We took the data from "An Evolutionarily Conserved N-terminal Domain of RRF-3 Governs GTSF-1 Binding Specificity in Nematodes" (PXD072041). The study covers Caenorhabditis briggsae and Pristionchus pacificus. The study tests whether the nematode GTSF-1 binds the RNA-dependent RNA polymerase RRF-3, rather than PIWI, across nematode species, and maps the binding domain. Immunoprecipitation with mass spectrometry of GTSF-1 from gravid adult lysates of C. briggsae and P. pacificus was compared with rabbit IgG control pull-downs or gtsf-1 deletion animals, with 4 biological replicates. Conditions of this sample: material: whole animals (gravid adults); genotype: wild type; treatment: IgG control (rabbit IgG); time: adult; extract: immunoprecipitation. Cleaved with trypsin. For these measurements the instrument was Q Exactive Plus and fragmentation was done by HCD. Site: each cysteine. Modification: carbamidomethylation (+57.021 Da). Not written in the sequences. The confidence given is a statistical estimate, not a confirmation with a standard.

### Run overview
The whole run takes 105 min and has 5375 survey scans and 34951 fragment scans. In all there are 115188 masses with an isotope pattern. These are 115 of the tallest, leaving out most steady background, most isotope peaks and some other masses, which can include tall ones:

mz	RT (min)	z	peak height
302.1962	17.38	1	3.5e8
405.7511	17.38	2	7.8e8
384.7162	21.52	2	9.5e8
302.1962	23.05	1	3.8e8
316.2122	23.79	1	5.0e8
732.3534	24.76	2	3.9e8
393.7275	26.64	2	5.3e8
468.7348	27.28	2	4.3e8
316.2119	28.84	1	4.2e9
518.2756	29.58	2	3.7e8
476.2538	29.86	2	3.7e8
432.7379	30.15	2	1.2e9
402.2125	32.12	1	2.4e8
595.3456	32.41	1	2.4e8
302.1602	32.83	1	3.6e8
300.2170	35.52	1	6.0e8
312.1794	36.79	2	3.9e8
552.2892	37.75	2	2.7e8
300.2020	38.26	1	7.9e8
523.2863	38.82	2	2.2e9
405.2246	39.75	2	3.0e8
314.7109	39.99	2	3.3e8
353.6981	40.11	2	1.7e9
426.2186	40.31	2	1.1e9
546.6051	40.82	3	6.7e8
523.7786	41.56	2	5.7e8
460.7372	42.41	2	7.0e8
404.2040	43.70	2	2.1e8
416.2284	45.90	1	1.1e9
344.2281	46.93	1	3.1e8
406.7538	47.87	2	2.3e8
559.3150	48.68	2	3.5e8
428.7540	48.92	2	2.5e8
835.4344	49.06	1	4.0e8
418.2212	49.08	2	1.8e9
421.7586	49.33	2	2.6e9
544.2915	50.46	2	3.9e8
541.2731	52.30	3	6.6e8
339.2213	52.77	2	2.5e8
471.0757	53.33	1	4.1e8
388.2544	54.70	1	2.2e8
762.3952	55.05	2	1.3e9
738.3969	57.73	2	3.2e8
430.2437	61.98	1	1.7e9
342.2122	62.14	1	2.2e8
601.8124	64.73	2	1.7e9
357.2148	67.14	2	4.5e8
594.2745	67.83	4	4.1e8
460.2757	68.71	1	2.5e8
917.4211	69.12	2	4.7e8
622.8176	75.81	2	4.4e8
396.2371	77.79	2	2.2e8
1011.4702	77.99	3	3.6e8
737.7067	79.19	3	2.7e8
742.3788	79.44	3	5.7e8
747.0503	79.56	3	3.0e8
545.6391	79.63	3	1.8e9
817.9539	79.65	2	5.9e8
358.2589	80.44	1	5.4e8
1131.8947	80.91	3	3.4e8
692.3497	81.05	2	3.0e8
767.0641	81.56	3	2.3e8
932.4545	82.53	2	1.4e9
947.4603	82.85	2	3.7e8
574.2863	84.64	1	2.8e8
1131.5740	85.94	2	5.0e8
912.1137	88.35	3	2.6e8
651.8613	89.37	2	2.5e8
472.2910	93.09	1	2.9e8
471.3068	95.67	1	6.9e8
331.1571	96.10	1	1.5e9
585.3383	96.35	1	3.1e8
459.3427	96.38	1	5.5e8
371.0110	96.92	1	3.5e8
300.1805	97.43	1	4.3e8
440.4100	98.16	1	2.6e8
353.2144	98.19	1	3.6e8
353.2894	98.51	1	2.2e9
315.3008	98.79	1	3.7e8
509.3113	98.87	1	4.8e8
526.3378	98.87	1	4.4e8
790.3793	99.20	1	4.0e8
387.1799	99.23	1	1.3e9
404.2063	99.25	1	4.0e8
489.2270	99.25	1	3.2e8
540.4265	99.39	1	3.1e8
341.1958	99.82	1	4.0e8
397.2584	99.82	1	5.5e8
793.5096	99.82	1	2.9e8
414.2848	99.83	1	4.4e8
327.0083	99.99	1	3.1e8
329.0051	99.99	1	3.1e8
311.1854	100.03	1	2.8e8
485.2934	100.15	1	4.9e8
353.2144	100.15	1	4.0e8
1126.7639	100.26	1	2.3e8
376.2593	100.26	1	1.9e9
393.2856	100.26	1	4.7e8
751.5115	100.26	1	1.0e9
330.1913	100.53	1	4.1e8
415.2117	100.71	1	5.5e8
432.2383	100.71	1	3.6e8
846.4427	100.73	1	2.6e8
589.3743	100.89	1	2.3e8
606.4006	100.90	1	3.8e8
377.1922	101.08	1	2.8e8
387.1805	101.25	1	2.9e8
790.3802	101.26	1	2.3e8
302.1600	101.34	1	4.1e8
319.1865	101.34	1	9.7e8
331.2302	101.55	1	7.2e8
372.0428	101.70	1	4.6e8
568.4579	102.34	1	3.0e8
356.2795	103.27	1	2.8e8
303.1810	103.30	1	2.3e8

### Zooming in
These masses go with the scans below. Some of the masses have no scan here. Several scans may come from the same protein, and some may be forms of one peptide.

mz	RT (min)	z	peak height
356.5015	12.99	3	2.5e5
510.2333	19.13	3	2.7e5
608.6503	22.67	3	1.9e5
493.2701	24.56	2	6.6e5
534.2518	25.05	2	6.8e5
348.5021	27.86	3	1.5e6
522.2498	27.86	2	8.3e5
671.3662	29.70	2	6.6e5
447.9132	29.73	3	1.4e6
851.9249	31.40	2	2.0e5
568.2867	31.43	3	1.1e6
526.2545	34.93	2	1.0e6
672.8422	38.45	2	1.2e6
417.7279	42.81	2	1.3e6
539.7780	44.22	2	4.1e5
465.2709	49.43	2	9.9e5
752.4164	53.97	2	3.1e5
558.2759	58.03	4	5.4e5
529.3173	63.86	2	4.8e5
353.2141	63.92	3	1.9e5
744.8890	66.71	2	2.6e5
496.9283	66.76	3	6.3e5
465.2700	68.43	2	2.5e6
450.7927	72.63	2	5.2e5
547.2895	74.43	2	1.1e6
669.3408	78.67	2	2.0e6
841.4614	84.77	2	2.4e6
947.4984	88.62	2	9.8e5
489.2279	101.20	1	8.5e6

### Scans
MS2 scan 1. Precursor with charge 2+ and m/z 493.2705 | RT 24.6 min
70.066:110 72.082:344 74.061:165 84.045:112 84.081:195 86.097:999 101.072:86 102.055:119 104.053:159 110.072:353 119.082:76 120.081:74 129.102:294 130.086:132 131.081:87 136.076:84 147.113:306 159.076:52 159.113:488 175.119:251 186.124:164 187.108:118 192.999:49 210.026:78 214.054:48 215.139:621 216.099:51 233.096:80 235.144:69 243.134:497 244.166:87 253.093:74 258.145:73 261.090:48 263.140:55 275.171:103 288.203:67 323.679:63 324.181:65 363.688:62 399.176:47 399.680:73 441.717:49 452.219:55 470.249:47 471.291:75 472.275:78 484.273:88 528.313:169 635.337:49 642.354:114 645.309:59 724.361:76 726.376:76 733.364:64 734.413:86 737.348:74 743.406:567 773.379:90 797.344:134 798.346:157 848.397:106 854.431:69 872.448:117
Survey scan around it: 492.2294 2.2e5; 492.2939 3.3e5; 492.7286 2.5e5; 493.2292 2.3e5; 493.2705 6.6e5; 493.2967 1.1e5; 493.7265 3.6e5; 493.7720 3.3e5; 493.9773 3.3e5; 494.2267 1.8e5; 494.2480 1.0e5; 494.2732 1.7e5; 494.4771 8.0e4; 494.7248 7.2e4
Matched peaks: 147.113 y1 +K, 275.171 y2 +Q, 471.291 y4 +PV, 528.313 y5 +G, 642.354 y6 +N, 743.406 y7 +T, 872.448 y8 +E, 243.134 b2 +LE, 129.102 y1-18, 130.086 y1-17, 258.145 y2-17, 726.376 y7-17, 363.688 y7-17^2, 854.431 y8-18, 215.139 a2, 216.099 internal-TN, 70.066 immonium P, 72.082 immonium V, 74.061 immonium T, 84.045 immonium E-18, 84.081 immonium K-17, 86.097 immonium L/I, 101.072 immonium Q, 102.055 immonium E
Possible identities:
1. LETNGPVQK | 99%
From: AP complex subunit beta (WBGene00091984, A0A2A6BQS7, Pristionchus pacificus)

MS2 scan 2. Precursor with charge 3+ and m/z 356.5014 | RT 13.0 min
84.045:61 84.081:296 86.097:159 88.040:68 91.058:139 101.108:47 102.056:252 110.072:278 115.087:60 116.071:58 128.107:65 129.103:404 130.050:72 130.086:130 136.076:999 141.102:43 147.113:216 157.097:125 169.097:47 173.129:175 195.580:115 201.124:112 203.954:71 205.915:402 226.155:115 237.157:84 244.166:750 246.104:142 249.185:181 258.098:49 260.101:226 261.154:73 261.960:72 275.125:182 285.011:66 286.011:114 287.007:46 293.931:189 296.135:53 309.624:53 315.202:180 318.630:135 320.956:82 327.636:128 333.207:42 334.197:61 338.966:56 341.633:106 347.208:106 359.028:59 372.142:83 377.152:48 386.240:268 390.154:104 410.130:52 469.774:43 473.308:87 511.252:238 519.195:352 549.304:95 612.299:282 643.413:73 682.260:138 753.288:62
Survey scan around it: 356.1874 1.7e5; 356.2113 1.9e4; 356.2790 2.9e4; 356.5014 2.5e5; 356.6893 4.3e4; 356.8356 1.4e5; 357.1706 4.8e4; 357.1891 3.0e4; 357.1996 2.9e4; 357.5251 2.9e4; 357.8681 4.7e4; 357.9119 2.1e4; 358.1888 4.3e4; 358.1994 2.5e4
Matched peaks: 147.113 y1 +K, 244.166 y2 +P, 315.202 y3 +A, 386.240 y4 +A, 549.304 y5 +Y, 275.125 b2 +HH, 390.154 b3 +D, 195.580 b3^2, 519.195 b4 +E, 260.101 b4^2, 682.260 b5 +Y, 341.633 b5^2, 753.288 b6 +A, 377.152 b6^2, 129.103 y1-18, 130.086 y1-17, 226.155 y2-18, 372.142 b3-18, 141.102 internal-AP-28, 169.097 internal-AP, 84.045 immonium E-18, 84.081 immonium K-17, 88.040 immonium D, 101.108 immonium K, 102.056 immonium E, 110.072 immonium H, 136.076 immonium Y
Possible identities:
1. HHDEYAAPK | 99%
From: Complex I-B16.6 (WBGene00110476, A0A2A6BMG2, Pristionchus pacificus)

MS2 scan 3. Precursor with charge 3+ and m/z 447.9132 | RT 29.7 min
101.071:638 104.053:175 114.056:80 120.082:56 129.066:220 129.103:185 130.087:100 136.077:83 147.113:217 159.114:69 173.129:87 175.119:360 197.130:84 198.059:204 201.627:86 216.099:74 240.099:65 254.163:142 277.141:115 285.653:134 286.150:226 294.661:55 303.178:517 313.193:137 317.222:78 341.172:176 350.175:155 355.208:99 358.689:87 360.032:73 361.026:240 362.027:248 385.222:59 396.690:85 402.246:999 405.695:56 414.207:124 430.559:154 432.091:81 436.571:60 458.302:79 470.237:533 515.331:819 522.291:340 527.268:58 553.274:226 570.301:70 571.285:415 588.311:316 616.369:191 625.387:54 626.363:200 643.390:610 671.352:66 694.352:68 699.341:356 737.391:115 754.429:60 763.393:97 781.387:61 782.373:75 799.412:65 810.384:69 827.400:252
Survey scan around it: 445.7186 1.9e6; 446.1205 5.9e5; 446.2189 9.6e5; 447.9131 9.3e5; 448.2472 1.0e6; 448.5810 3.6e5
Matched peaks: 175.119 y1 +R, 303.178 y2 +Q, 402.246 y3 +V, 201.627 y3^2, 515.331 y4 +L, 643.390 y5 +Q, 254.163 b2 +RP, 355.208 b3 +T, 470.237 b4 +D, 571.285 b5 +T, 286.150 b5^2, 699.341 b6 +Q, 350.175 b6^2, 827.400 b7 +Q, 414.207 b7^2, 385.222 y3-17, 626.363 y5-17, 754.429 y6-17, 553.274 b5-18, 277.141 b5-18^2, 341.172 b6-18^2, 810.384 b7-17, 405.695 b7-17^2, 671.352 a6, 799.412 a7, 101.071 immonium Q
Possible identities:
1. RPTDTQQLVQR | 99%
From: AP complex subunit beta (WBGene00091984, A0A2A6BQS7, Pristionchus pacificus)

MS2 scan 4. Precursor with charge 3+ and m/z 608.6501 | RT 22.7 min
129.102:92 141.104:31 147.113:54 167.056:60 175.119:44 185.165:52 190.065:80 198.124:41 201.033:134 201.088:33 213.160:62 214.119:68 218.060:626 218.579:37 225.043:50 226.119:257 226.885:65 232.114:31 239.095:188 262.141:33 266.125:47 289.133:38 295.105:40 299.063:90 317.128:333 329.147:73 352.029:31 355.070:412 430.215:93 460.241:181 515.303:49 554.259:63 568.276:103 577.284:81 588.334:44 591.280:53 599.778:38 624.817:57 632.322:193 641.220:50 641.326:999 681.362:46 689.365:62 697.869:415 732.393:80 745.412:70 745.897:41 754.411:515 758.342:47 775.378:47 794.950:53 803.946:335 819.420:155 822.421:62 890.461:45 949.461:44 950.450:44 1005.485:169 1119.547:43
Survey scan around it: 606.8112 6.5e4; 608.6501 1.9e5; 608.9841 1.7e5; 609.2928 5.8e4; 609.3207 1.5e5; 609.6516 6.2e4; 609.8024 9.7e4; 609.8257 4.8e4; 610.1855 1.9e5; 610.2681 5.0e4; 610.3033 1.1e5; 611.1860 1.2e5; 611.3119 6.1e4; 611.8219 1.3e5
Matched peaks: 147.113 y1 +K, 262.141 y2 +D, 460.241 y4 +PT, 588.334 y5 +K, 641.326 y11^2, 697.869 y12^2 +L, 754.411 y13^2 +L, 803.946 y14^2 +V, 218.060 b2 +GC, 317.128 b3 +V, 430.215 b4 +L, 129.102 y1-18, 632.322 y11-18^2, 745.412 y13-18^2, 745.897 y13-17^2, 190.065 a2, 289.133 a3, 185.165 internal-VL-28, 198.124 internal-PQ-28, 213.160 internal-VL, 226.119 internal-PQ
Possible identities:
1. GCVLLPQGHHHKPTDK | 98%
From: Elongation factor Tu, mitochondrial (WBGene00104860, A0A2A6BAB9, Pristionchus pacificus)

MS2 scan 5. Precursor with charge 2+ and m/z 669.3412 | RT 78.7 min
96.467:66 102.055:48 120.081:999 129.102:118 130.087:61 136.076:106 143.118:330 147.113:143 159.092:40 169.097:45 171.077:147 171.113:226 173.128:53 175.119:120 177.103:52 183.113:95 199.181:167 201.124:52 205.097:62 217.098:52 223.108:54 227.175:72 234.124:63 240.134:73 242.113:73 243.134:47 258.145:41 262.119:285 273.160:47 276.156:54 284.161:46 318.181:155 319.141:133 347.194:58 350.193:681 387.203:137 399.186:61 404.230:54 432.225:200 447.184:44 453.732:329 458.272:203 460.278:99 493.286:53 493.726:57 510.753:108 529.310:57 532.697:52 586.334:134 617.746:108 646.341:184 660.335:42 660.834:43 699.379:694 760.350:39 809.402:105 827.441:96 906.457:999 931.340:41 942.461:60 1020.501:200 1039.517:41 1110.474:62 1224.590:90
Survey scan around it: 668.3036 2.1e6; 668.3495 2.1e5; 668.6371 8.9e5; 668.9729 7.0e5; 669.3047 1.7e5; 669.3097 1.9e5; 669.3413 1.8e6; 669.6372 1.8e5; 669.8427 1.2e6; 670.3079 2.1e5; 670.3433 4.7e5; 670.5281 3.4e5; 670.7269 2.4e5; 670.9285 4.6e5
Matched peaks: 147.113 y1 +K, 276.156 y2 +E, 347.194 y3 +A, 460.278 y4 +L, 646.341 y6 +GE, 809.402 y7 +Y, 906.457 y8 +P, 453.732 y8^2, 1020.501 y9 +N, 510.753 y9^2, 1224.590 y11 +GF, 171.113 b2 +LG, 318.181 b3 +F, 432.225 b4 +N, 129.102 y1-18, 130.087 y1-17, 258.145 y2-18, 143.118 a2, 404.230 a4, 660.335 parent-18^2, 660.834 parent-17^2, 177.103 internal-GF-28, 205.097 internal-GF, 234.124 internal-FN-28, 243.134 internal-EL, 262.119 internal-FN, 319.141 internal-GFN, 102.055 immonium E, 120.081 immonium F, 136.076 immonium Y
Possible identities:
1. LGFNPYGELAEK | 99%
From: Elongation factor Tu, mitochondrial (WBGene00104860, A0A2A6BAB9, Pristionchus pacificus)

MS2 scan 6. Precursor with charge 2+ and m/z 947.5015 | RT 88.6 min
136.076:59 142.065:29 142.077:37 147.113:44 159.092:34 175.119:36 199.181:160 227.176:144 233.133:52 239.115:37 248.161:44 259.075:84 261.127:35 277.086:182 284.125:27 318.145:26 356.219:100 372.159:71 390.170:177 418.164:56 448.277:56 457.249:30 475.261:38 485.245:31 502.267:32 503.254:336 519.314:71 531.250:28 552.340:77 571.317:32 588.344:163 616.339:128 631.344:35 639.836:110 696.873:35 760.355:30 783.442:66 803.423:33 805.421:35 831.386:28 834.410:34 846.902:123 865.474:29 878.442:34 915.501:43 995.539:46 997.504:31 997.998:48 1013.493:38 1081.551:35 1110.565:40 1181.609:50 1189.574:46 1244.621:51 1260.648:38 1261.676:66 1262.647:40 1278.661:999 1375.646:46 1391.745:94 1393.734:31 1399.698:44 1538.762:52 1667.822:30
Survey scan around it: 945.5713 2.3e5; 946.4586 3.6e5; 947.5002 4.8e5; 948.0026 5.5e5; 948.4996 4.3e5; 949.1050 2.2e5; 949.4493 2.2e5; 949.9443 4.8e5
Matched peaks: 147.113 y1 +K, 248.161 y2 +T, 448.277 y4 +SL, 519.314 y5 +A, 995.539 y9, 1110.565 y10 +D, 1181.609 y11 +A, 1278.661 y12 +P, 639.836 y12^2, 1391.745 y13 +L, 1667.822 y15 +EM[Oxidation], 834.410 y15^2, 227.176 b2 +LI, 356.219 b3 +E, 503.254 b4 +M[Oxidation], 616.339 b5 +L, 1260.648 y12-18, 485.245 b4-18, 552.340 b5-64, 199.181 a2, 475.261 a4, 588.344 a5, 915.501 parent-64^2, 233.133 internal-M[Oxidation]L-28, 259.075 internal-EM[Oxidation]-18, 261.127 internal-M[Oxidation]L, 277.086 internal-EM[Oxidation], 284.125 internal-PAD, 372.159 internal-IEM[Oxidation]-18, 390.170 internal-IEM[Oxidation]
Possible identities:
1. LIEM[Oxidation]LPADSEFIASLTK | 99%
From: AP complex subunit beta (WBGene00091984, A0A2A6BQS7, Pristionchus pacificus)

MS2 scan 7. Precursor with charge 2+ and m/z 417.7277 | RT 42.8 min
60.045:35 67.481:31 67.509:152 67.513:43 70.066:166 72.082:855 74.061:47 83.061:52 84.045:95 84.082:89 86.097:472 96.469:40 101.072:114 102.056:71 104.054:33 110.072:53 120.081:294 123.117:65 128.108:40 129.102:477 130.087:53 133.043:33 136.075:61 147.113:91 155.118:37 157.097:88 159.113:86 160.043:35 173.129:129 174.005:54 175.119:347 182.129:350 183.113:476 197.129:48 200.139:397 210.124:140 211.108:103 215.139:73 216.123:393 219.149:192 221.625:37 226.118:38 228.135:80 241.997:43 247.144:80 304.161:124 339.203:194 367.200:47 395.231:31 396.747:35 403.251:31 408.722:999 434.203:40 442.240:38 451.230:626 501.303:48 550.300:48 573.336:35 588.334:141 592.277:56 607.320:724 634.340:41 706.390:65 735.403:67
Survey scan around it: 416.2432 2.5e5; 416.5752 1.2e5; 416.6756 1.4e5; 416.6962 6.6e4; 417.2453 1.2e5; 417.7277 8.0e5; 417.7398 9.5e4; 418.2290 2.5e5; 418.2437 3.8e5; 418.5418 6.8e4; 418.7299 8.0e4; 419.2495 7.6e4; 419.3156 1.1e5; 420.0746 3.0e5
Matched peaks: 175.119 y1 +R, 304.161 y2 +E, 451.230 y3 +F, 550.300 y4 +V, 607.320 y5 +G, 706.390 y6 +V, 228.135 b2 +QV, 434.203 y3-17, 210.124 b2-18, 211.108 b2-17, 367.200 b4-17, 101.072 a1, 200.139 a2, 408.722 parent-18^2, 129.102 internal-VG-28, 157.097 internal-VG, 219.149 internal-VF-28, 247.144 internal-VF, 72.082 immonium V, 84.045 immonium E-18, 102.056 immonium E, 120.081 immonium F
Possible identities:
1. QVGVFER | 99%
From: Proteasome subunit alpha type (WBGene00092810, A0A2A6BE87, Pristionchus pacificus)

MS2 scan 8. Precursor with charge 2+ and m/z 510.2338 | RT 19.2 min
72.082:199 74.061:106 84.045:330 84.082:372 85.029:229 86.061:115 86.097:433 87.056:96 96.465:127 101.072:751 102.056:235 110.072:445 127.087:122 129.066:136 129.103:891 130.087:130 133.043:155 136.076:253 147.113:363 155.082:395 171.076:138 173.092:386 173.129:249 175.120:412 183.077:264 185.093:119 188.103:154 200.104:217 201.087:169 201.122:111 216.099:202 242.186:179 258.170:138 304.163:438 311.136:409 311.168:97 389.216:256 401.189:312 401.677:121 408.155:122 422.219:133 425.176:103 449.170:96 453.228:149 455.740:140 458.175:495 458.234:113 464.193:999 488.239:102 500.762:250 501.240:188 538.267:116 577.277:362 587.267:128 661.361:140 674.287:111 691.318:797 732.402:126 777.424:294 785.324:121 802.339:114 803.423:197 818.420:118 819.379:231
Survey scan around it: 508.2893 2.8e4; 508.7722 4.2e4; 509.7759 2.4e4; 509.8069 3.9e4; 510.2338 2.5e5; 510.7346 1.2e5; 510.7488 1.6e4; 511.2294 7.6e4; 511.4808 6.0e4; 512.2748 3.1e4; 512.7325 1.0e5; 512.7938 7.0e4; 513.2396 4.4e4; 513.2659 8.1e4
Matched peaks: 175.120 y1 +R, 304.163 y2 +E, 464.193 y3 +C, 577.277 y4 +I, 691.318 y5 +N, 819.379 y6 +Q, 201.087 b2 +EA, 674.287 y5-17, 401.189 y6-18^2, 401.677 y6-17^2, 183.077 b2-18, 311.136 b3-18, 425.176 b4-18, 538.267 b5-18, 102.056 a1, 173.092 a2, 84.045 immonium E-18, 86.097 immonium L/I, 87.056 immonium N, 101.072 immonium Q, 133.043 immonium C(cam)
Possible identities:
1. EAQNICER | 98%
From: AP complex subunit beta (WBGene00091984, A0A2A6BQS7, Pristionchus pacificus)

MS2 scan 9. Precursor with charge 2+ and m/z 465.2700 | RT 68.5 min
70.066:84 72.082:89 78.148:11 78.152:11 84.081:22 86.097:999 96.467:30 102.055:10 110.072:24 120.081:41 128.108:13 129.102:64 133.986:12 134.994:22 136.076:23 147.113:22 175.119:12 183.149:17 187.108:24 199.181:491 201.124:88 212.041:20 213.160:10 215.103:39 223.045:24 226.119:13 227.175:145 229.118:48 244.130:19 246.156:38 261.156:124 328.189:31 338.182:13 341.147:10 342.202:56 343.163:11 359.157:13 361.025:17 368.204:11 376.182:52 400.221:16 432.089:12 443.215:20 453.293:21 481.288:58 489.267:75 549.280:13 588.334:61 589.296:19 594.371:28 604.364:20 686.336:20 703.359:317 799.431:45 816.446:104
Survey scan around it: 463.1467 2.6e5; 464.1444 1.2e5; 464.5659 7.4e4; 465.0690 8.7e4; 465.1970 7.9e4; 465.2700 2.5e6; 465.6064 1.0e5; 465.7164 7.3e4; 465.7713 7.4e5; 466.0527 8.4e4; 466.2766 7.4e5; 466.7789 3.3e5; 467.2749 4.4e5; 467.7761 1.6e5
Matched peaks: 147.113 y1 +K, 261.156 y2 +N, 376.182 y3 +D, 489.267 y4 +L, 588.334 y5 +V, 703.359 y6 +D, 816.446 y7 +L, 227.175 b2 +LL, 342.202 b3 +D, 129.102 y1-18, 244.130 y2-17, 359.157 y3-17, 686.336 y6-17, 199.181 a2, 187.108 internal-DV-28, 201.124 internal-LD-28, 213.160 internal-VL, 215.103 internal-DV, 229.118 internal-LD, 328.189 internal-LDV, 343.163 internal-LDN, 443.215 internal-DVLD, 72.082 immonium V, 84.081 immonium K-17, 86.097 immonium L/I
Possible identities:
1. LLDVLDNK | 99%
From: Elongation factor Tu, mitochondrial (WBGene00104860, A0A2A6BAB9, Pristionchus pacificus)

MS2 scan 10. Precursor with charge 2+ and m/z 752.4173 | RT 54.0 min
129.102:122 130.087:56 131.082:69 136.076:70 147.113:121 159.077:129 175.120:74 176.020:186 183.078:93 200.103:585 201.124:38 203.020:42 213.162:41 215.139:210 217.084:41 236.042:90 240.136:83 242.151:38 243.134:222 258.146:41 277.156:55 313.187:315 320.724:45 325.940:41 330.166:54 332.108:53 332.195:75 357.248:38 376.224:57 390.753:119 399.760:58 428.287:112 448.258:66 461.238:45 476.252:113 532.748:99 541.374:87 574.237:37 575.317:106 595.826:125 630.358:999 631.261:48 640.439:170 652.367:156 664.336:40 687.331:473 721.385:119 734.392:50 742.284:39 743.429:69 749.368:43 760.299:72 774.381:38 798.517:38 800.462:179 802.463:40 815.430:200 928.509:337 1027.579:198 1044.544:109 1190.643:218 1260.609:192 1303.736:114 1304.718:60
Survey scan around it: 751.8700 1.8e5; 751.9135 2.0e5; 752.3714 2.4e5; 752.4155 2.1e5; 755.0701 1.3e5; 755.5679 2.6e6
Matched peaks: 147.113 y1 +K, 332.195 y4 +GGA, 461.238 y5 +E, 687.331 y7 +PE, 815.430 y8 +K, 928.509 y9 +L, 1027.579 y10 +V, 1190.643 y11 +Y, 595.826 y11^2, 1303.736 y12 +L, 652.367 y12^2, 200.103 b2 +AQ, 313.187 b3 +L, 476.252 b4 +Y, 575.317 b5 +V, 129.102 y1-18, 130.087 y1-17, 201.124 y2-17, 258.146 y3-17, 183.078 b2-17, 448.258 a4, 213.162 internal-VL, 242.151 internal-QL, 277.156 internal-LY, 376.224 internal-LYV, 136.076 immonium Y
Possible identities:
1. AQLYVLKPEEGGAK selected as M+1 | 99%
From: Elongation factor Tu, mitochondrial (WBGene00104860, A0A2A6BAB9, Pristionchus pacificus)

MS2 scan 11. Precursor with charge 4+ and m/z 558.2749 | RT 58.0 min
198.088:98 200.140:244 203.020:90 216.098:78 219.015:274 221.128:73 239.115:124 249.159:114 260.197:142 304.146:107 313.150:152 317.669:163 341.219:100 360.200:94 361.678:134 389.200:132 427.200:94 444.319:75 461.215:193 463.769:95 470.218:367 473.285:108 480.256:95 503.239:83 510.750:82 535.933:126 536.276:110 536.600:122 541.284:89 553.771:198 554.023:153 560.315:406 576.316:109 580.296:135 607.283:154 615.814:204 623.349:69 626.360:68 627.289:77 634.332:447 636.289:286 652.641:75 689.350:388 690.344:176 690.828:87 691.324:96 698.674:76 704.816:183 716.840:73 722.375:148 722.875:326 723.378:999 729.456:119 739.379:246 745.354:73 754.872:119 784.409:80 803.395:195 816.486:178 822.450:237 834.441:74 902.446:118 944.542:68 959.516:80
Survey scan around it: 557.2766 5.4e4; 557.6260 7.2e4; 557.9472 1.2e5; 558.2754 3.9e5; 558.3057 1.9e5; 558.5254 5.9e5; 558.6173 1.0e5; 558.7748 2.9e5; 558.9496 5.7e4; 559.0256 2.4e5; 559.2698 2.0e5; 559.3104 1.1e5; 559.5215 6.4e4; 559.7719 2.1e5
Matched peaks: 360.200 y3 +QGR, 473.285 y4 +I, 560.315 y5 +S, 723.378 y6 +Y, 822.450 y7 +V, 959.516 y8 +H, 480.256 y8^2, 580.296 y10^2 +AE, 615.814 y11^2 +A, 689.350 y12^2 +F, 754.872 y13^2 +M, 803.395 y14^2 +P, 535.933 y14^3, 239.115 b2 +HT, 313.150 b5^2 +EKE, 361.678 b6^2 +P, 427.200 b7^2 +M, 636.289 b11^2, 704.816 b12^2 +H, 470.218 b12^3, 503.239 b13^3 +V, 607.283 b5-18, 304.146 b5-18^2, 627.289 b11-18^2, 745.354 b13-18^2, 553.771 parent-18^4, 554.023 parent-17^4
Possible identities:
1. HTEKEPMFAAEHVYSIQGR | 99%
From: Elongation factor Tu, mitochondrial (WBGene00104860, A0A2A6BAB9, Pristionchus pacificus)

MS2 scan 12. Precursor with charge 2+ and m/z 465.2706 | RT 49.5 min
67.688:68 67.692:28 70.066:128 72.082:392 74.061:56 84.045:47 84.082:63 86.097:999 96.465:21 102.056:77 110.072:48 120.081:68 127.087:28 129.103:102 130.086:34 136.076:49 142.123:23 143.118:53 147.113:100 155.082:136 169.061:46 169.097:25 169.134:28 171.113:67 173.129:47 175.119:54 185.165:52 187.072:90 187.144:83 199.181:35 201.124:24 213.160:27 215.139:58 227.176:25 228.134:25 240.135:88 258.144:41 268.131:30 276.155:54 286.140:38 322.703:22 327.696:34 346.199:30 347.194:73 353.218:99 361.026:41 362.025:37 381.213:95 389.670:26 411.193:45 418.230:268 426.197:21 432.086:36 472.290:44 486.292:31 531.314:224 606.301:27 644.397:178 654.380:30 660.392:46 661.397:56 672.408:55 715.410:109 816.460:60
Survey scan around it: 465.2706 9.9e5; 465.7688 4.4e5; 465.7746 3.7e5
Matched peaks: 147.113 y1 +K, 276.155 y2 +E, 347.194 y3 +A, 418.230 y4 +A, 531.314 y5 +L, 644.397 y6 +L, 322.703 y6^2, 187.072 b2 +EG, 286.140 b3 +V, 654.380 b7, 129.103 y1-18, 130.086 y1-17, 169.061 b2-18, 268.131 b3-18, 381.213 b4-18, 102.056 a1, 258.144 a3, 185.165 internal-VL-28, 199.181 internal-LL-28, 213.160 internal-VL, 227.176 internal-LL, 72.082 immonium V, 84.045 immonium E-18, 84.082 immonium K-17, 86.097 immonium L/I
Possible identities:
1. EGVLLAAEK | 99%
From: Proteasome subunit alpha type (WBGene00092810, A0A2A6BE87, Pristionchus pacificus)

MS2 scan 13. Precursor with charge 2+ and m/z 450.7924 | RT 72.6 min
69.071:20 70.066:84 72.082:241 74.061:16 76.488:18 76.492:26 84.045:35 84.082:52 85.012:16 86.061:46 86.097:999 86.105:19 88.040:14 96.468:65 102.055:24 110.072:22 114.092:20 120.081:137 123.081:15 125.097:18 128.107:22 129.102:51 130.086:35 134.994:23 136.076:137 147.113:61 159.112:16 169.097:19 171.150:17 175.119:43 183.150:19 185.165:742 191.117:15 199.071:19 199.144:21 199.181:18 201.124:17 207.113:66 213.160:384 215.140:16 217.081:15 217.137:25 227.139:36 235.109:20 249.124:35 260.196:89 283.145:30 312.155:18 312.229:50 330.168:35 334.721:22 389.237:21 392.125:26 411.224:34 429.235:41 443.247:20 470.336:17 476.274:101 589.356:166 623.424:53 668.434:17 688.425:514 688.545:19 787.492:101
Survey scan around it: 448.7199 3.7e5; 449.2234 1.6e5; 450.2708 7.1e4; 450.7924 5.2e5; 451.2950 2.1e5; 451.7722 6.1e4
Matched peaks: 147.113 y1 +K, 260.196 y2 +L, 389.237 y3 +E, 476.274 y4 +S, 589.356 y5 +L, 688.425 y6 +V, 787.492 y7 +V, 213.160 b2 +IV, 312.229 b3 +V, 129.102 y1-18, 130.086 y1-17, 185.165 a2, 171.150 internal-VV-28, 199.071 internal-SE-18, 199.144 internal-VV, 201.124 internal-LS, 217.081 internal-SE, 312.155 internal-LSE-18, 330.168 internal-LSE, 429.235 internal-VLSE, 443.247 internal-LSEL, 72.082 immonium V, 84.045 immonium E-18, 84.082 immonium K-17, 86.097 immonium L/I, 102.055 immonium E
Possible identities:
1. IVVLSELK | 99%
From: AP complex subunit beta (WBGene00091984, A0A2A6BQS7, Pristionchus pacificus)

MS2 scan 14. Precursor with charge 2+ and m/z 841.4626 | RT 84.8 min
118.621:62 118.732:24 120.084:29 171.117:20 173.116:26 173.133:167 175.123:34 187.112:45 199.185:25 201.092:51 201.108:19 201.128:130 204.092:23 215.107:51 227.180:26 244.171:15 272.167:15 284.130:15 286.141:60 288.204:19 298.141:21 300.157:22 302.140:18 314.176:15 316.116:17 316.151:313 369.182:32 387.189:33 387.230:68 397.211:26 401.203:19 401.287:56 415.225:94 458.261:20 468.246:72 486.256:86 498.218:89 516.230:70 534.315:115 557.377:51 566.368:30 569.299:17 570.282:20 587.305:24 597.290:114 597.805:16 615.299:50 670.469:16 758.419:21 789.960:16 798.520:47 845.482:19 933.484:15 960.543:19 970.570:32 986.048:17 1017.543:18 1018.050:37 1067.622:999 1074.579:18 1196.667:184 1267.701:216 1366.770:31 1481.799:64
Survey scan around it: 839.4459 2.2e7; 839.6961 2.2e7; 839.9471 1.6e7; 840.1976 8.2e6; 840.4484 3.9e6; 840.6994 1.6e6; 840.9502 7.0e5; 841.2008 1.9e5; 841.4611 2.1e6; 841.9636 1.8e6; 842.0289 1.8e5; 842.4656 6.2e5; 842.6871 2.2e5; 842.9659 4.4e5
Matched peaks: 288.204 y2 +LR, 401.287 y3 +L, 557.377 y5 +GV, 798.520 y7 +QL, 970.570 y9 +GD, 1067.622 y10 +P, 534.315 y10^2, 1196.667 y11 +E, 1267.701 y12 +A, 1366.770 y13 +V, 1481.799 y14 +D, 316.151 b3 +TVD, 486.256 b5 +VA, 615.299 b6 +E, 298.141 b3-18, 397.211 b4-18, 468.246 b5-18, 597.290 b6-18, 458.261 a5, 587.305 a6, 286.141 internal-DVA, 300.157 internal-VAE
Possible identities:
1. TVDVAEPGDQLGVLLR | 99%
From: Elongation factor Tu, mitochondrial (WBGene00104860, A0A2A6BAB9, Pristionchus pacificus)

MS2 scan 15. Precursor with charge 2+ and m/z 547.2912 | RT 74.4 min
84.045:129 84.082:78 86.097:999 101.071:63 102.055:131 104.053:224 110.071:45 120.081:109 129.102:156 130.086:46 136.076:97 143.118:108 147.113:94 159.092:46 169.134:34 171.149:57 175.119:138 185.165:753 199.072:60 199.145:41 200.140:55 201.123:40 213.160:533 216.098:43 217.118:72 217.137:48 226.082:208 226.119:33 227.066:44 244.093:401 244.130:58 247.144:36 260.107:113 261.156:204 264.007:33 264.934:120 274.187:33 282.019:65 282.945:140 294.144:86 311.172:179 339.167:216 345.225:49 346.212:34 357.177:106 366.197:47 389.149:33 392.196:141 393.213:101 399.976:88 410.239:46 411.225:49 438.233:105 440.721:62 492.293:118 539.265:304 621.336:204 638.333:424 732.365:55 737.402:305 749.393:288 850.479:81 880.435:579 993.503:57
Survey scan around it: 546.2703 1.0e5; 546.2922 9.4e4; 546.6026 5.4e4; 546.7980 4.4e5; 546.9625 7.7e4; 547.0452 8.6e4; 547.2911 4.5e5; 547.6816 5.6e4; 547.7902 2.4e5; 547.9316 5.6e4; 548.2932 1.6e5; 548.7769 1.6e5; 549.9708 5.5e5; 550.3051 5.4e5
Matched peaks: 147.113 y1 +K, 261.156 y2 +N, 392.196 y3 +M, 539.265 y4 +F, 638.333 y5 +V, 737.402 y6 +V, 850.479 y7 +I, 244.093 b2 +EN, 357.177 b3 +I, 129.102 y1-18, 130.086 y1-17, 244.130 y2-17, 226.082 b2-18, 227.066 b2-17, 339.167 b3-18, 438.233 b4-18, 102.055 a1, 216.098 a2, 171.149 internal-VV-28, 185.165 internal-IV-28, 199.145 internal-VV, 213.160 internal-IV, 247.144 internal-VF, 346.212 internal-VVF, 84.045 immonium E-18, 84.082 immonium K-17, 86.097 immonium L/I, 104.053 immonium M, 120.081 immonium F
Possible identities:
1. ENIVVFMNK | 99%
From: Elongation factor Tu, mitochondrial (WBGene00104860, A0A2A6BAB9, Pristionchus pacificus)

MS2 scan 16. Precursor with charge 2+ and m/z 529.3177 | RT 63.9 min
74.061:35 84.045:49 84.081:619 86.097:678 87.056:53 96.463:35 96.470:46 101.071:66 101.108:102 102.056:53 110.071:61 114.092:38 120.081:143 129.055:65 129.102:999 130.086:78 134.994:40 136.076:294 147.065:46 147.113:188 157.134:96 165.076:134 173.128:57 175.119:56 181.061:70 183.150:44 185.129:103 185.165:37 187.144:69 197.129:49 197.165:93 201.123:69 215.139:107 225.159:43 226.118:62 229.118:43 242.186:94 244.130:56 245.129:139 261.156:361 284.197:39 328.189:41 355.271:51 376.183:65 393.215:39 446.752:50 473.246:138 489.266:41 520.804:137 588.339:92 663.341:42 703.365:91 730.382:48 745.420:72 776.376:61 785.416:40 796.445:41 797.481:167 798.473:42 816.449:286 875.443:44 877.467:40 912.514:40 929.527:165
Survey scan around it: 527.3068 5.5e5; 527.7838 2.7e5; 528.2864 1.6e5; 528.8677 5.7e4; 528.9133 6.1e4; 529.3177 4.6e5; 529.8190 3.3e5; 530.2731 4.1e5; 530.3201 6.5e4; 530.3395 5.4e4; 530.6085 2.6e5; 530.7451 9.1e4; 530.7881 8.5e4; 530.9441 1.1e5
Relative to scan 9, the neutral mass is about 128.10 Da heavier. Recurring here: that scan's y1, y2, y3, y4, y5, y6 and y7. Shifted by that mass: that scan's b2 to 355.271 (b3 here).
Matched peaks: 147.113 y1 +K, 261.156 y2 +N, 376.183 y3 +D, 489.266 y4 +L, 588.339 y5 +V, 703.365 y6 +D, 816.449 y7 +L, 929.527 y8 +L, 242.186 b2 +KL, 355.271 b3 +L, 797.481 b7, 129.102 y1-18, 130.086 y1-17, 244.130 y2-17, 912.514 y8-17, 225.159 b2-17, 101.108 a1, 520.804 parent-17^2, 328.189 internal-LDV, 84.081 immonium K-17, 86.097 immonium L/I, 87.056 immonium N
Possible identities:
1. KLLDVLDNK | 99%
From: Elongation factor Tu, mitochondrial (WBGene00104860, A0A2A6BAB9, Pristionchus pacificus)

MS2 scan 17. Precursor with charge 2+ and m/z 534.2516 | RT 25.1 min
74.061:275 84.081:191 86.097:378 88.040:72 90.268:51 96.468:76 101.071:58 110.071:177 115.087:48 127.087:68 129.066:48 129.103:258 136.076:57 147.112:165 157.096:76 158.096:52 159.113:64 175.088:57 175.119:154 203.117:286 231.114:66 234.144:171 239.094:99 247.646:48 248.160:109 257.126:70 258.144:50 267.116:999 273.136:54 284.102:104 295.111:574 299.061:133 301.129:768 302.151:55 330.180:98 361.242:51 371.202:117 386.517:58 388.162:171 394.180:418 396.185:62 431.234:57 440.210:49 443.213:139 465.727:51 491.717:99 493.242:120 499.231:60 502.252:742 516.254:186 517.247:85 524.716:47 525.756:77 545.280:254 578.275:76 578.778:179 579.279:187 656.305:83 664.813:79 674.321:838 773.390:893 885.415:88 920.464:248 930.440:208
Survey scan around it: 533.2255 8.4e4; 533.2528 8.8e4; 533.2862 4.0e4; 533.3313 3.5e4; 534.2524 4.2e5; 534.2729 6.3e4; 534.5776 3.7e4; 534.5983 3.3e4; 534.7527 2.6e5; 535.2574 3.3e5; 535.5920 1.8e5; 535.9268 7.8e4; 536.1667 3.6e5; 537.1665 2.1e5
Matched peaks: 175.119 y1 +R, 431.234 y3 +QQ, 545.280 y4 +N, 674.321 y5 +E, 773.390 y6 +V, 920.464 y7 +F, 295.111 b2 +M[Oxidation]F, 394.180 b3 +V, 656.305 y5-18, 231.114 b2-64, 330.180 b3-64, 267.116 a2, 502.252 parent-64^2, 101.071 immonium Q
Possible identities:
1. M[Oxidation]FVENQQR | 99%
From: Elongation factor Tu, mitochondrial (WBGene00104860, A0A2A6BAB9, Pristionchus pacificus)

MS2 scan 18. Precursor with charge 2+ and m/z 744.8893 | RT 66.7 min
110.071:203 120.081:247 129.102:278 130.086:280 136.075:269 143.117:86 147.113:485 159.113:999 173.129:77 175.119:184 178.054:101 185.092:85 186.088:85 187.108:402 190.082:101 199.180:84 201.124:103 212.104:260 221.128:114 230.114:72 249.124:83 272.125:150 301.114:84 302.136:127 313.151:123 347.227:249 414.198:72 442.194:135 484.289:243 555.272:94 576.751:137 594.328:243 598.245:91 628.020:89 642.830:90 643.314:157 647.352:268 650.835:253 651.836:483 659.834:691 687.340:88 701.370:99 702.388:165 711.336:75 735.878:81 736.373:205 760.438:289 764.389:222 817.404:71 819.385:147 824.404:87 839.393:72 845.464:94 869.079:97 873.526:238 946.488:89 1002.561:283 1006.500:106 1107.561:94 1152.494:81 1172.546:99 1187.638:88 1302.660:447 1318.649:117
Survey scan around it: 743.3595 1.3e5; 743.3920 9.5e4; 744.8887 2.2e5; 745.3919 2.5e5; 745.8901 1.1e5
Matched peaks: 147.113 y1 +K, 347.227 y3 +SI, 484.289 y4 +H, 647.352 y5 +Y, 760.438 y6 +L, 873.526 y7 +L, 1002.561 y8 +E, 1187.638 y10 +GQ, 594.328 y10^2, 1302.660 y11 +D, 651.836 y11^2, 701.370 y12^2 +V, 187.108 b2 +SV, 302.136 b3 +D, 129.102 y1-18, 130.086 y1-17, 642.830 y11-18^2, 643.314 y11-17^2, 598.245 b6-18, 711.336 b7-18, 824.404 b8-18, 159.113 a2, 735.878 parent-18^2, 736.373 parent-17^2, 173.129 internal-SI-28, 186.088 internal-GQ, 201.124 internal-SI, 272.125 internal-VDG, 301.114 internal-DGQ, 110.071 immonium H, 136.075 immonium Y
Possible identities:
1. SVDGQELLYHSIK | 99%
From: AP complex subunit beta (WBGene00091984, A0A2A6BQS7, Pristionchus pacificus)

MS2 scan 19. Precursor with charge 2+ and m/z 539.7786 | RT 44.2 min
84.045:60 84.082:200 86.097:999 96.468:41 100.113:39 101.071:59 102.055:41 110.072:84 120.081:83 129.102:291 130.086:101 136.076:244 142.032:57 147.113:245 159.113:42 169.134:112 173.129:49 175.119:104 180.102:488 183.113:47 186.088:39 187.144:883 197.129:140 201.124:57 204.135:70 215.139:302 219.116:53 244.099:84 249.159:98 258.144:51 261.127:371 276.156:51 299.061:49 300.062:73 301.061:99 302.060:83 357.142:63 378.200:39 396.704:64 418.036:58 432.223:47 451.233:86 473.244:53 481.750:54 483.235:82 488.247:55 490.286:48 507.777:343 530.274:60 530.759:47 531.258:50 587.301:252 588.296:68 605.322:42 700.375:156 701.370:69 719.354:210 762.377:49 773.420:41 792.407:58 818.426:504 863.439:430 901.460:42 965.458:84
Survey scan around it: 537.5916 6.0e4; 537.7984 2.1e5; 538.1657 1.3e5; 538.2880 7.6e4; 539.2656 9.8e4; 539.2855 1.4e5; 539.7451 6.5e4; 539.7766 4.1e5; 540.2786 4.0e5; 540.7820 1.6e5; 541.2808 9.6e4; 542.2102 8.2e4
Matched peaks: 147.113 y1 +K, 276.156 y2 +E, 490.286 y4 +TI, 605.322 y5 +D, 719.354 y6 +N, 818.426 y7 +V, 965.458 y8 +M[Oxidation], 483.235 y8^2, 261.127 b2 +LM[Oxidation], 129.102 y1-18, 130.086 y1-17, 258.144 y2-18, 587.301 y5-18, 588.296 y5-17, 901.460 y8-64, 451.233 y8-64^2, 197.129 b2-64, 507.777 parent-64^2, 531.258 parent-17^2, 84.045 immonium E-18, 84.082 immonium K-17, 86.097 immonium L/I, 102.055 immonium E
Possible identities:
1. LM[Oxidation]VNDTIEK | 99%
From: Proteasome subunit alpha type (WBGene00092810, A0A2A6BE87, Pristionchus pacificus)

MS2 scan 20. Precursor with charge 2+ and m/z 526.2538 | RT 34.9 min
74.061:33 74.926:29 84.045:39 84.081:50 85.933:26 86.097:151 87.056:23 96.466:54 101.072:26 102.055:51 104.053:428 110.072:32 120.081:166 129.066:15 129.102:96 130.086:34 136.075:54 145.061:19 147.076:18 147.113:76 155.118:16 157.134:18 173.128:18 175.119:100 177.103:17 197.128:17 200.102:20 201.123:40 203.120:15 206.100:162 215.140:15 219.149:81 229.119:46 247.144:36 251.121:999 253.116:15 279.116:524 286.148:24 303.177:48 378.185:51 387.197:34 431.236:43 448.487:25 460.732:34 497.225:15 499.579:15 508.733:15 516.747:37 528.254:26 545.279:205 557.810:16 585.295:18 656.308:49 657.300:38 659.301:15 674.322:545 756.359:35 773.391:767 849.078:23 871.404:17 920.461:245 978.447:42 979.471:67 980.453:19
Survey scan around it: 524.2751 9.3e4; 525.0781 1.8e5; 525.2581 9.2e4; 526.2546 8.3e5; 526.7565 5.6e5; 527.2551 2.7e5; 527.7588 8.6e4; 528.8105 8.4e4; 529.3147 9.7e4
Against scan 17, the neutral mass is about 16.00 Da lighter. Shared peaks include that scan's y1, y3, y4, y5, y6 and y7. Moved by the same mass: scan 17's b2 to 279.116, b3 to 378.185.
Matched peaks: 175.119 y1 +R, 303.177 y2 +Q, 431.236 y3 +Q, 545.279 y4 +N, 674.322 y5 +E, 773.391 y6 +V, 387.197 y6^2, 920.461 y7 +F, 460.732 y7^2, 279.116 b2 +MF, 378.185 b3 +V, 286.148 y2-17, 528.254 y4-17, 656.308 y5-18, 657.300 y5-17, 756.359 y6-17, 251.121 a2, 201.123 internal-VE-28, 219.149 internal-FV-28, 229.119 internal-VE, 247.144 internal-FV, 84.045 immonium E-18, 87.056 immonium N, 101.072 immonium Q, 102.055 immonium E, 104.053 immonium M, 120.081 immonium F
Possible identities:
1. MFVENQQR | 99%
From: Elongation factor Tu, mitochondrial (WBGene00104860, A0A2A6BAB9, Pristionchus pacificus)

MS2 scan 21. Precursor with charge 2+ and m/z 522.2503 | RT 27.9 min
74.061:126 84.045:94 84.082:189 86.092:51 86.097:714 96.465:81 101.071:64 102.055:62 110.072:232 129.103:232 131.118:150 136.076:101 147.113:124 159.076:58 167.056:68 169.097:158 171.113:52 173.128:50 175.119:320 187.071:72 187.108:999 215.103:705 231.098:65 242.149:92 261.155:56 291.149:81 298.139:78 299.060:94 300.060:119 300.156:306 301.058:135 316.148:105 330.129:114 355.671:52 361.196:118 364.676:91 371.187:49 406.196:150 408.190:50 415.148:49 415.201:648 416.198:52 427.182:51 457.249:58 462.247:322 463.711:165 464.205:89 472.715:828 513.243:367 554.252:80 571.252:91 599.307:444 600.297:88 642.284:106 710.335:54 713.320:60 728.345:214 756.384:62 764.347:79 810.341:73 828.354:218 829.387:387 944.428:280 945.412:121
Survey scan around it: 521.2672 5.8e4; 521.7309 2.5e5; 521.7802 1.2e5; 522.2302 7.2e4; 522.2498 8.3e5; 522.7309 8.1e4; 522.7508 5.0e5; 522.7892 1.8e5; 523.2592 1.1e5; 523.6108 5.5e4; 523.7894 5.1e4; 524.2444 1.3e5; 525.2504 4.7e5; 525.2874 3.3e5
Matched peaks: 175.119 y1 +R, 361.196 y2 +W, 462.247 y3 +T, 599.307 y4 +H, 300.156 y4^2, 728.345 y5 +E, 364.676 y5^2, 829.387 y6 +T, 415.201 y6^2, 944.428 y7 +D, 472.715 y7^2, 215.103 b2 +VD, 316.148 b3 +T, 291.149 y4-18^2, 710.335 y5-18, 355.671 y5-18^2, 406.196 y6-18^2, 463.711 y7-18^2, 464.205 y7-17^2, 298.139 b3-18, 427.182 b4-18, 187.108 a2, 513.243 parent-18^2, 231.098 internal-TE, 74.061 immonium T, 84.045 immonium E-18, 102.055 immonium E, 110.072 immonium H
Possible identities:
1. VDTEHTWR | 99%
From: Complex I-B16.6 (WBGene00110476, A0A2A6BMG2, Pristionchus pacificus)
Further peaks fit a co-eluting peptide: DVDAAYM[Oxidation]NK [z=2] - 147.113 y1, 261.155 y2, 330.129 b3, 408.190 y3, 571.252 y4, 828.354 y7

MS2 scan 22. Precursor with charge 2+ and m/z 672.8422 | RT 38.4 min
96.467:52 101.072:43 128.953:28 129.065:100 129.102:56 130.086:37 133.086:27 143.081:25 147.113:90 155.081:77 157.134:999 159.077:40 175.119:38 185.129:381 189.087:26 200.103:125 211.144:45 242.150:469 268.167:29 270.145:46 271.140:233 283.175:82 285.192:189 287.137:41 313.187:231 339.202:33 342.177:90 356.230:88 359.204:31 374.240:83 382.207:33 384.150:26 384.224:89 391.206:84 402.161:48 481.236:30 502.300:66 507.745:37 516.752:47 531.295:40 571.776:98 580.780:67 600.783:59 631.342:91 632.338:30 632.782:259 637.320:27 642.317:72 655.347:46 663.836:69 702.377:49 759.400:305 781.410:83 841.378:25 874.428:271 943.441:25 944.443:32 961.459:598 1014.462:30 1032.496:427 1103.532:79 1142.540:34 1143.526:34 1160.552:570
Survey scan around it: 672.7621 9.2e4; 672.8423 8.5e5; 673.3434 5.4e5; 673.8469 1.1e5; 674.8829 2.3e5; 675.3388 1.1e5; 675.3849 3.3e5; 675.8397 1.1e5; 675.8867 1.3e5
Matched peaks: 147.113 y1 +K, 374.240 y3 +NL, 502.300 y4 +Q, 631.342 y5 +E, 702.377 y6 +A, 759.400 y7 +G, 874.428 y8 +D, 961.459 y9 +S, 481.236 y9^2, 1032.496 y10 +A, 516.752 y10^2, 1103.532 y11 +A, 1160.552 y12 +G, 580.780 y12^2, 637.320 y13^2 +I, 185.129 b2 +AI, 242.150 b3 +G, 313.187 b4 +A, 384.224 b5 +A, 129.102 y1-18, 130.086 y1-17, 356.230 y3-18, 943.441 y9-18, 507.745 y10-18^2, 1142.540 y12-18, 1143.526 y12-17, 571.776 y12-18^2, 157.134 a2, 285.192 a4, 663.836 parent-18^2, 129.065 internal-GA, 143.081 internal-AA, 159.077 internal-AS, 200.103 internal-GAA, 287.137 internal-GAAS, 101.072 immonium Q
Possible identities:
1. AIGAASDGAEQNLK | 99%
From: Proteasome subunit alpha type (WBGene00092810, A0A2A6BE87, Pristionchus pacificus)

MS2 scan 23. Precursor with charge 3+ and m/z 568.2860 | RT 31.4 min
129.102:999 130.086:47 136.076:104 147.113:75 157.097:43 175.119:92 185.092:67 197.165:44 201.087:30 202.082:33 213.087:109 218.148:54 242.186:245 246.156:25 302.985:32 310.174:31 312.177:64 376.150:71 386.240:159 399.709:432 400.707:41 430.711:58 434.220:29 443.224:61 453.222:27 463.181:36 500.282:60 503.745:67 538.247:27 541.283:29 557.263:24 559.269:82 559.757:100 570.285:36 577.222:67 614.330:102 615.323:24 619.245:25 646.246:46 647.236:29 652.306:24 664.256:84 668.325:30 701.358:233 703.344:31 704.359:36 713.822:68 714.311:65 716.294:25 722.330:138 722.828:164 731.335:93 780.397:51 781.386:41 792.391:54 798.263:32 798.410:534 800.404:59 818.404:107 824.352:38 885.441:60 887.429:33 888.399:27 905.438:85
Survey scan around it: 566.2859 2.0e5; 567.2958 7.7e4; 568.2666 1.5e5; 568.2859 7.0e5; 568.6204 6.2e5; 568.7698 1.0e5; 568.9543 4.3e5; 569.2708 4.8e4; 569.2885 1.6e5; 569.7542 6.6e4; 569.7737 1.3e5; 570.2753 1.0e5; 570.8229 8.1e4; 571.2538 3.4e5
Matched peaks: 147.113 y1 +K, 218.148 y2 +A, 386.240 y4 +PA, 500.282 y5 +N, 614.330 y6 +N, 701.358 y7 +S, 798.410 y8 +P, 399.709 y8^2, 885.441 y9 +S, 443.224 y9^2, 731.335 y14^2, 242.186 b2 +LK, 704.359 b6, 818.404 b7 +N, 905.438 b8 +S, 453.222 b8^2, 129.102 y1-18, 130.086 y1-17, 780.397 y8-18, 781.386 y8-17, 434.220 y9-18^2, 722.330 y14-18^2, 887.429 b8-18, 157.097 internal-SP-28, 185.092 internal-SP, 202.082 internal-SN, 213.087 internal-PD, 376.150 internal-PDY, 463.181 internal-PDYS, 577.222 internal-PDYSN, 664.256 internal-PDYSNS, 136.076 immonium Y, 722.828 y14-18^2 iso1
Possible identities:
1. LKPDYSNSPSNNPAAK | 99%
From: Elongation factor Tu, mitochondrial (WBGene00104860, A0A2A6BAB9, Pristionchus pacificus)

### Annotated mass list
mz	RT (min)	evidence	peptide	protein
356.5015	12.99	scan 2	HHDEYAAPK	Complex I-B16.6 (A0A2A6BMG2)
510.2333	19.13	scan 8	EAQNICER	AP complex subunit beta (A0A2A6BQS7)
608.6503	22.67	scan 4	GCVLLPQGHHHKPTDK	Elongation factor Tu, mitochondrial (A0A2A6BAB9)
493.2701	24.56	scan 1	LETNGPVQK	AP complex subunit beta (A0A2A6BQS7)
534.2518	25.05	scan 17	M[Oxidation]FVENQQR	Elongation factor Tu, mitochondrial (A0A2A6BAB9)
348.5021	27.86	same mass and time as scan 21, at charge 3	VDTEHTWR	Complex I-B16.6 (A0A2A6BMG2)
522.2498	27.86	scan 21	VDTEHTWR	Complex I-B16.6 (A0A2A6BMG2)
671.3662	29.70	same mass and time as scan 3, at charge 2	RPTDTQQLVQR	AP complex subunit beta (A0A2A6BQS7)
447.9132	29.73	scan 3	RPTDTQQLVQR	AP complex subunit beta (A0A2A6BQS7)
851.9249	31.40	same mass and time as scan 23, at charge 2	LKPDYSNSPSNNPAAK	Elongation factor Tu, mitochondrial (A0A2A6BAB9)
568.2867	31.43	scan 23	LKPDYSNSPSNNPAAK	Elongation factor Tu, mitochondrial (A0A2A6BAB9)
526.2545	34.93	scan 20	MFVENQQR	Elongation factor Tu, mitochondrial (A0A2A6BAB9)
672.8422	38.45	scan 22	AIGAASDGAEQNLK	Proteasome subunit alpha type (A0A2A6BE87)
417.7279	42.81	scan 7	QVGVFER	Proteasome subunit alpha type (A0A2A6BE87)
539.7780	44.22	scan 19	LM[Oxidation]VNDTIEK	Proteasome subunit alpha type (A0A2A6BE87)
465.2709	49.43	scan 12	EGVLLAAEK	Proteasome subunit alpha type (A0A2A6BE87)
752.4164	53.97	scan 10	AQLYVLKPEEGGAK selected as M+1	Elongation factor Tu, mitochondrial (A0A2A6BAB9)
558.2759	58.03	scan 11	HTEKEPMFAAEHVYSIQGR	Elongation factor Tu, mitochondrial (A0A2A6BAB9)
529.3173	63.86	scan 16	KLLDVLDNK	Elongation factor Tu, mitochondrial (A0A2A6BAB9)
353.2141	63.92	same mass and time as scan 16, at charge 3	KLLDVLDNK	Elongation factor Tu, mitochondrial (A0A2A6BAB9)
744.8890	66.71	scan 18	SVDGQELLYHSIK	AP complex subunit beta (A0A2A6BQS7)
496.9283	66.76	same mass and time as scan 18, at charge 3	SVDGQELLYHSIK	AP complex subunit beta (A0A2A6BQS7)
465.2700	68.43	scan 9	LLDVLDNK	Elongation factor Tu, mitochondrial (A0A2A6BAB9)
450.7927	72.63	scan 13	IVVLSELK	AP complex subunit beta (A0A2A6BQS7)
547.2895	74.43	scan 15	ENIVVFMNK	Elongation factor Tu, mitochondrial (A0A2A6BAB9)
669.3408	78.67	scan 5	LGFNPYGELAEK	Elongation factor Tu, mitochondrial (A0A2A6BAB9)
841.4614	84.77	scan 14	TVDVAEPGDQLGVLLR	Elongation factor Tu, mitochondrial (A0A2A6BAB9)
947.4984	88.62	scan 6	LIEM[Oxidation]LPADSEFIASLTK	AP complex subunit beta (A0A2A6BQS7)
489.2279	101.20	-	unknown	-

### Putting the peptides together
- Scans 1, 3, 6, 8, 13 and 18: 6 peptides of AP complex subunit beta (WBGene00091984, A0A2A6BQS7, Pristionchus pacificus). These scans cover residues 233-240, 263-279, 492-502, 805-813, 881-893 and 898-905 of its 939 residues.
- Scans 2 and 21: 2 peptides of Complex I-B16.6 (WBGene00110476, A0A2A6BMG2, Pristionchus pacificus). These scans cover residues 146-162 of its 638 residues.
- Scans 4, 5, 9, 10, 11, 14, 15, 16, 17, 20 and 23: 10 peptides of Elongation factor Tu, mitochondrial (WBGene00104860, A0A2A6BAB9, Pristionchus pacificus). These scans cover residues 235-243, 299-307, 314-332, 374-389, 399-414, 417-430, 476-483, 526-537 and 539-554 of its 564 residues.
- Scans 7, 12, 19 and 22: 4 peptides of Proteasome subunit alpha type (WBGene00092810, A0A2A6BE87, Pristionchus pacificus). These scans cover residues 44-52, 58-66, 168-181 and 229-235 of its 248 residues.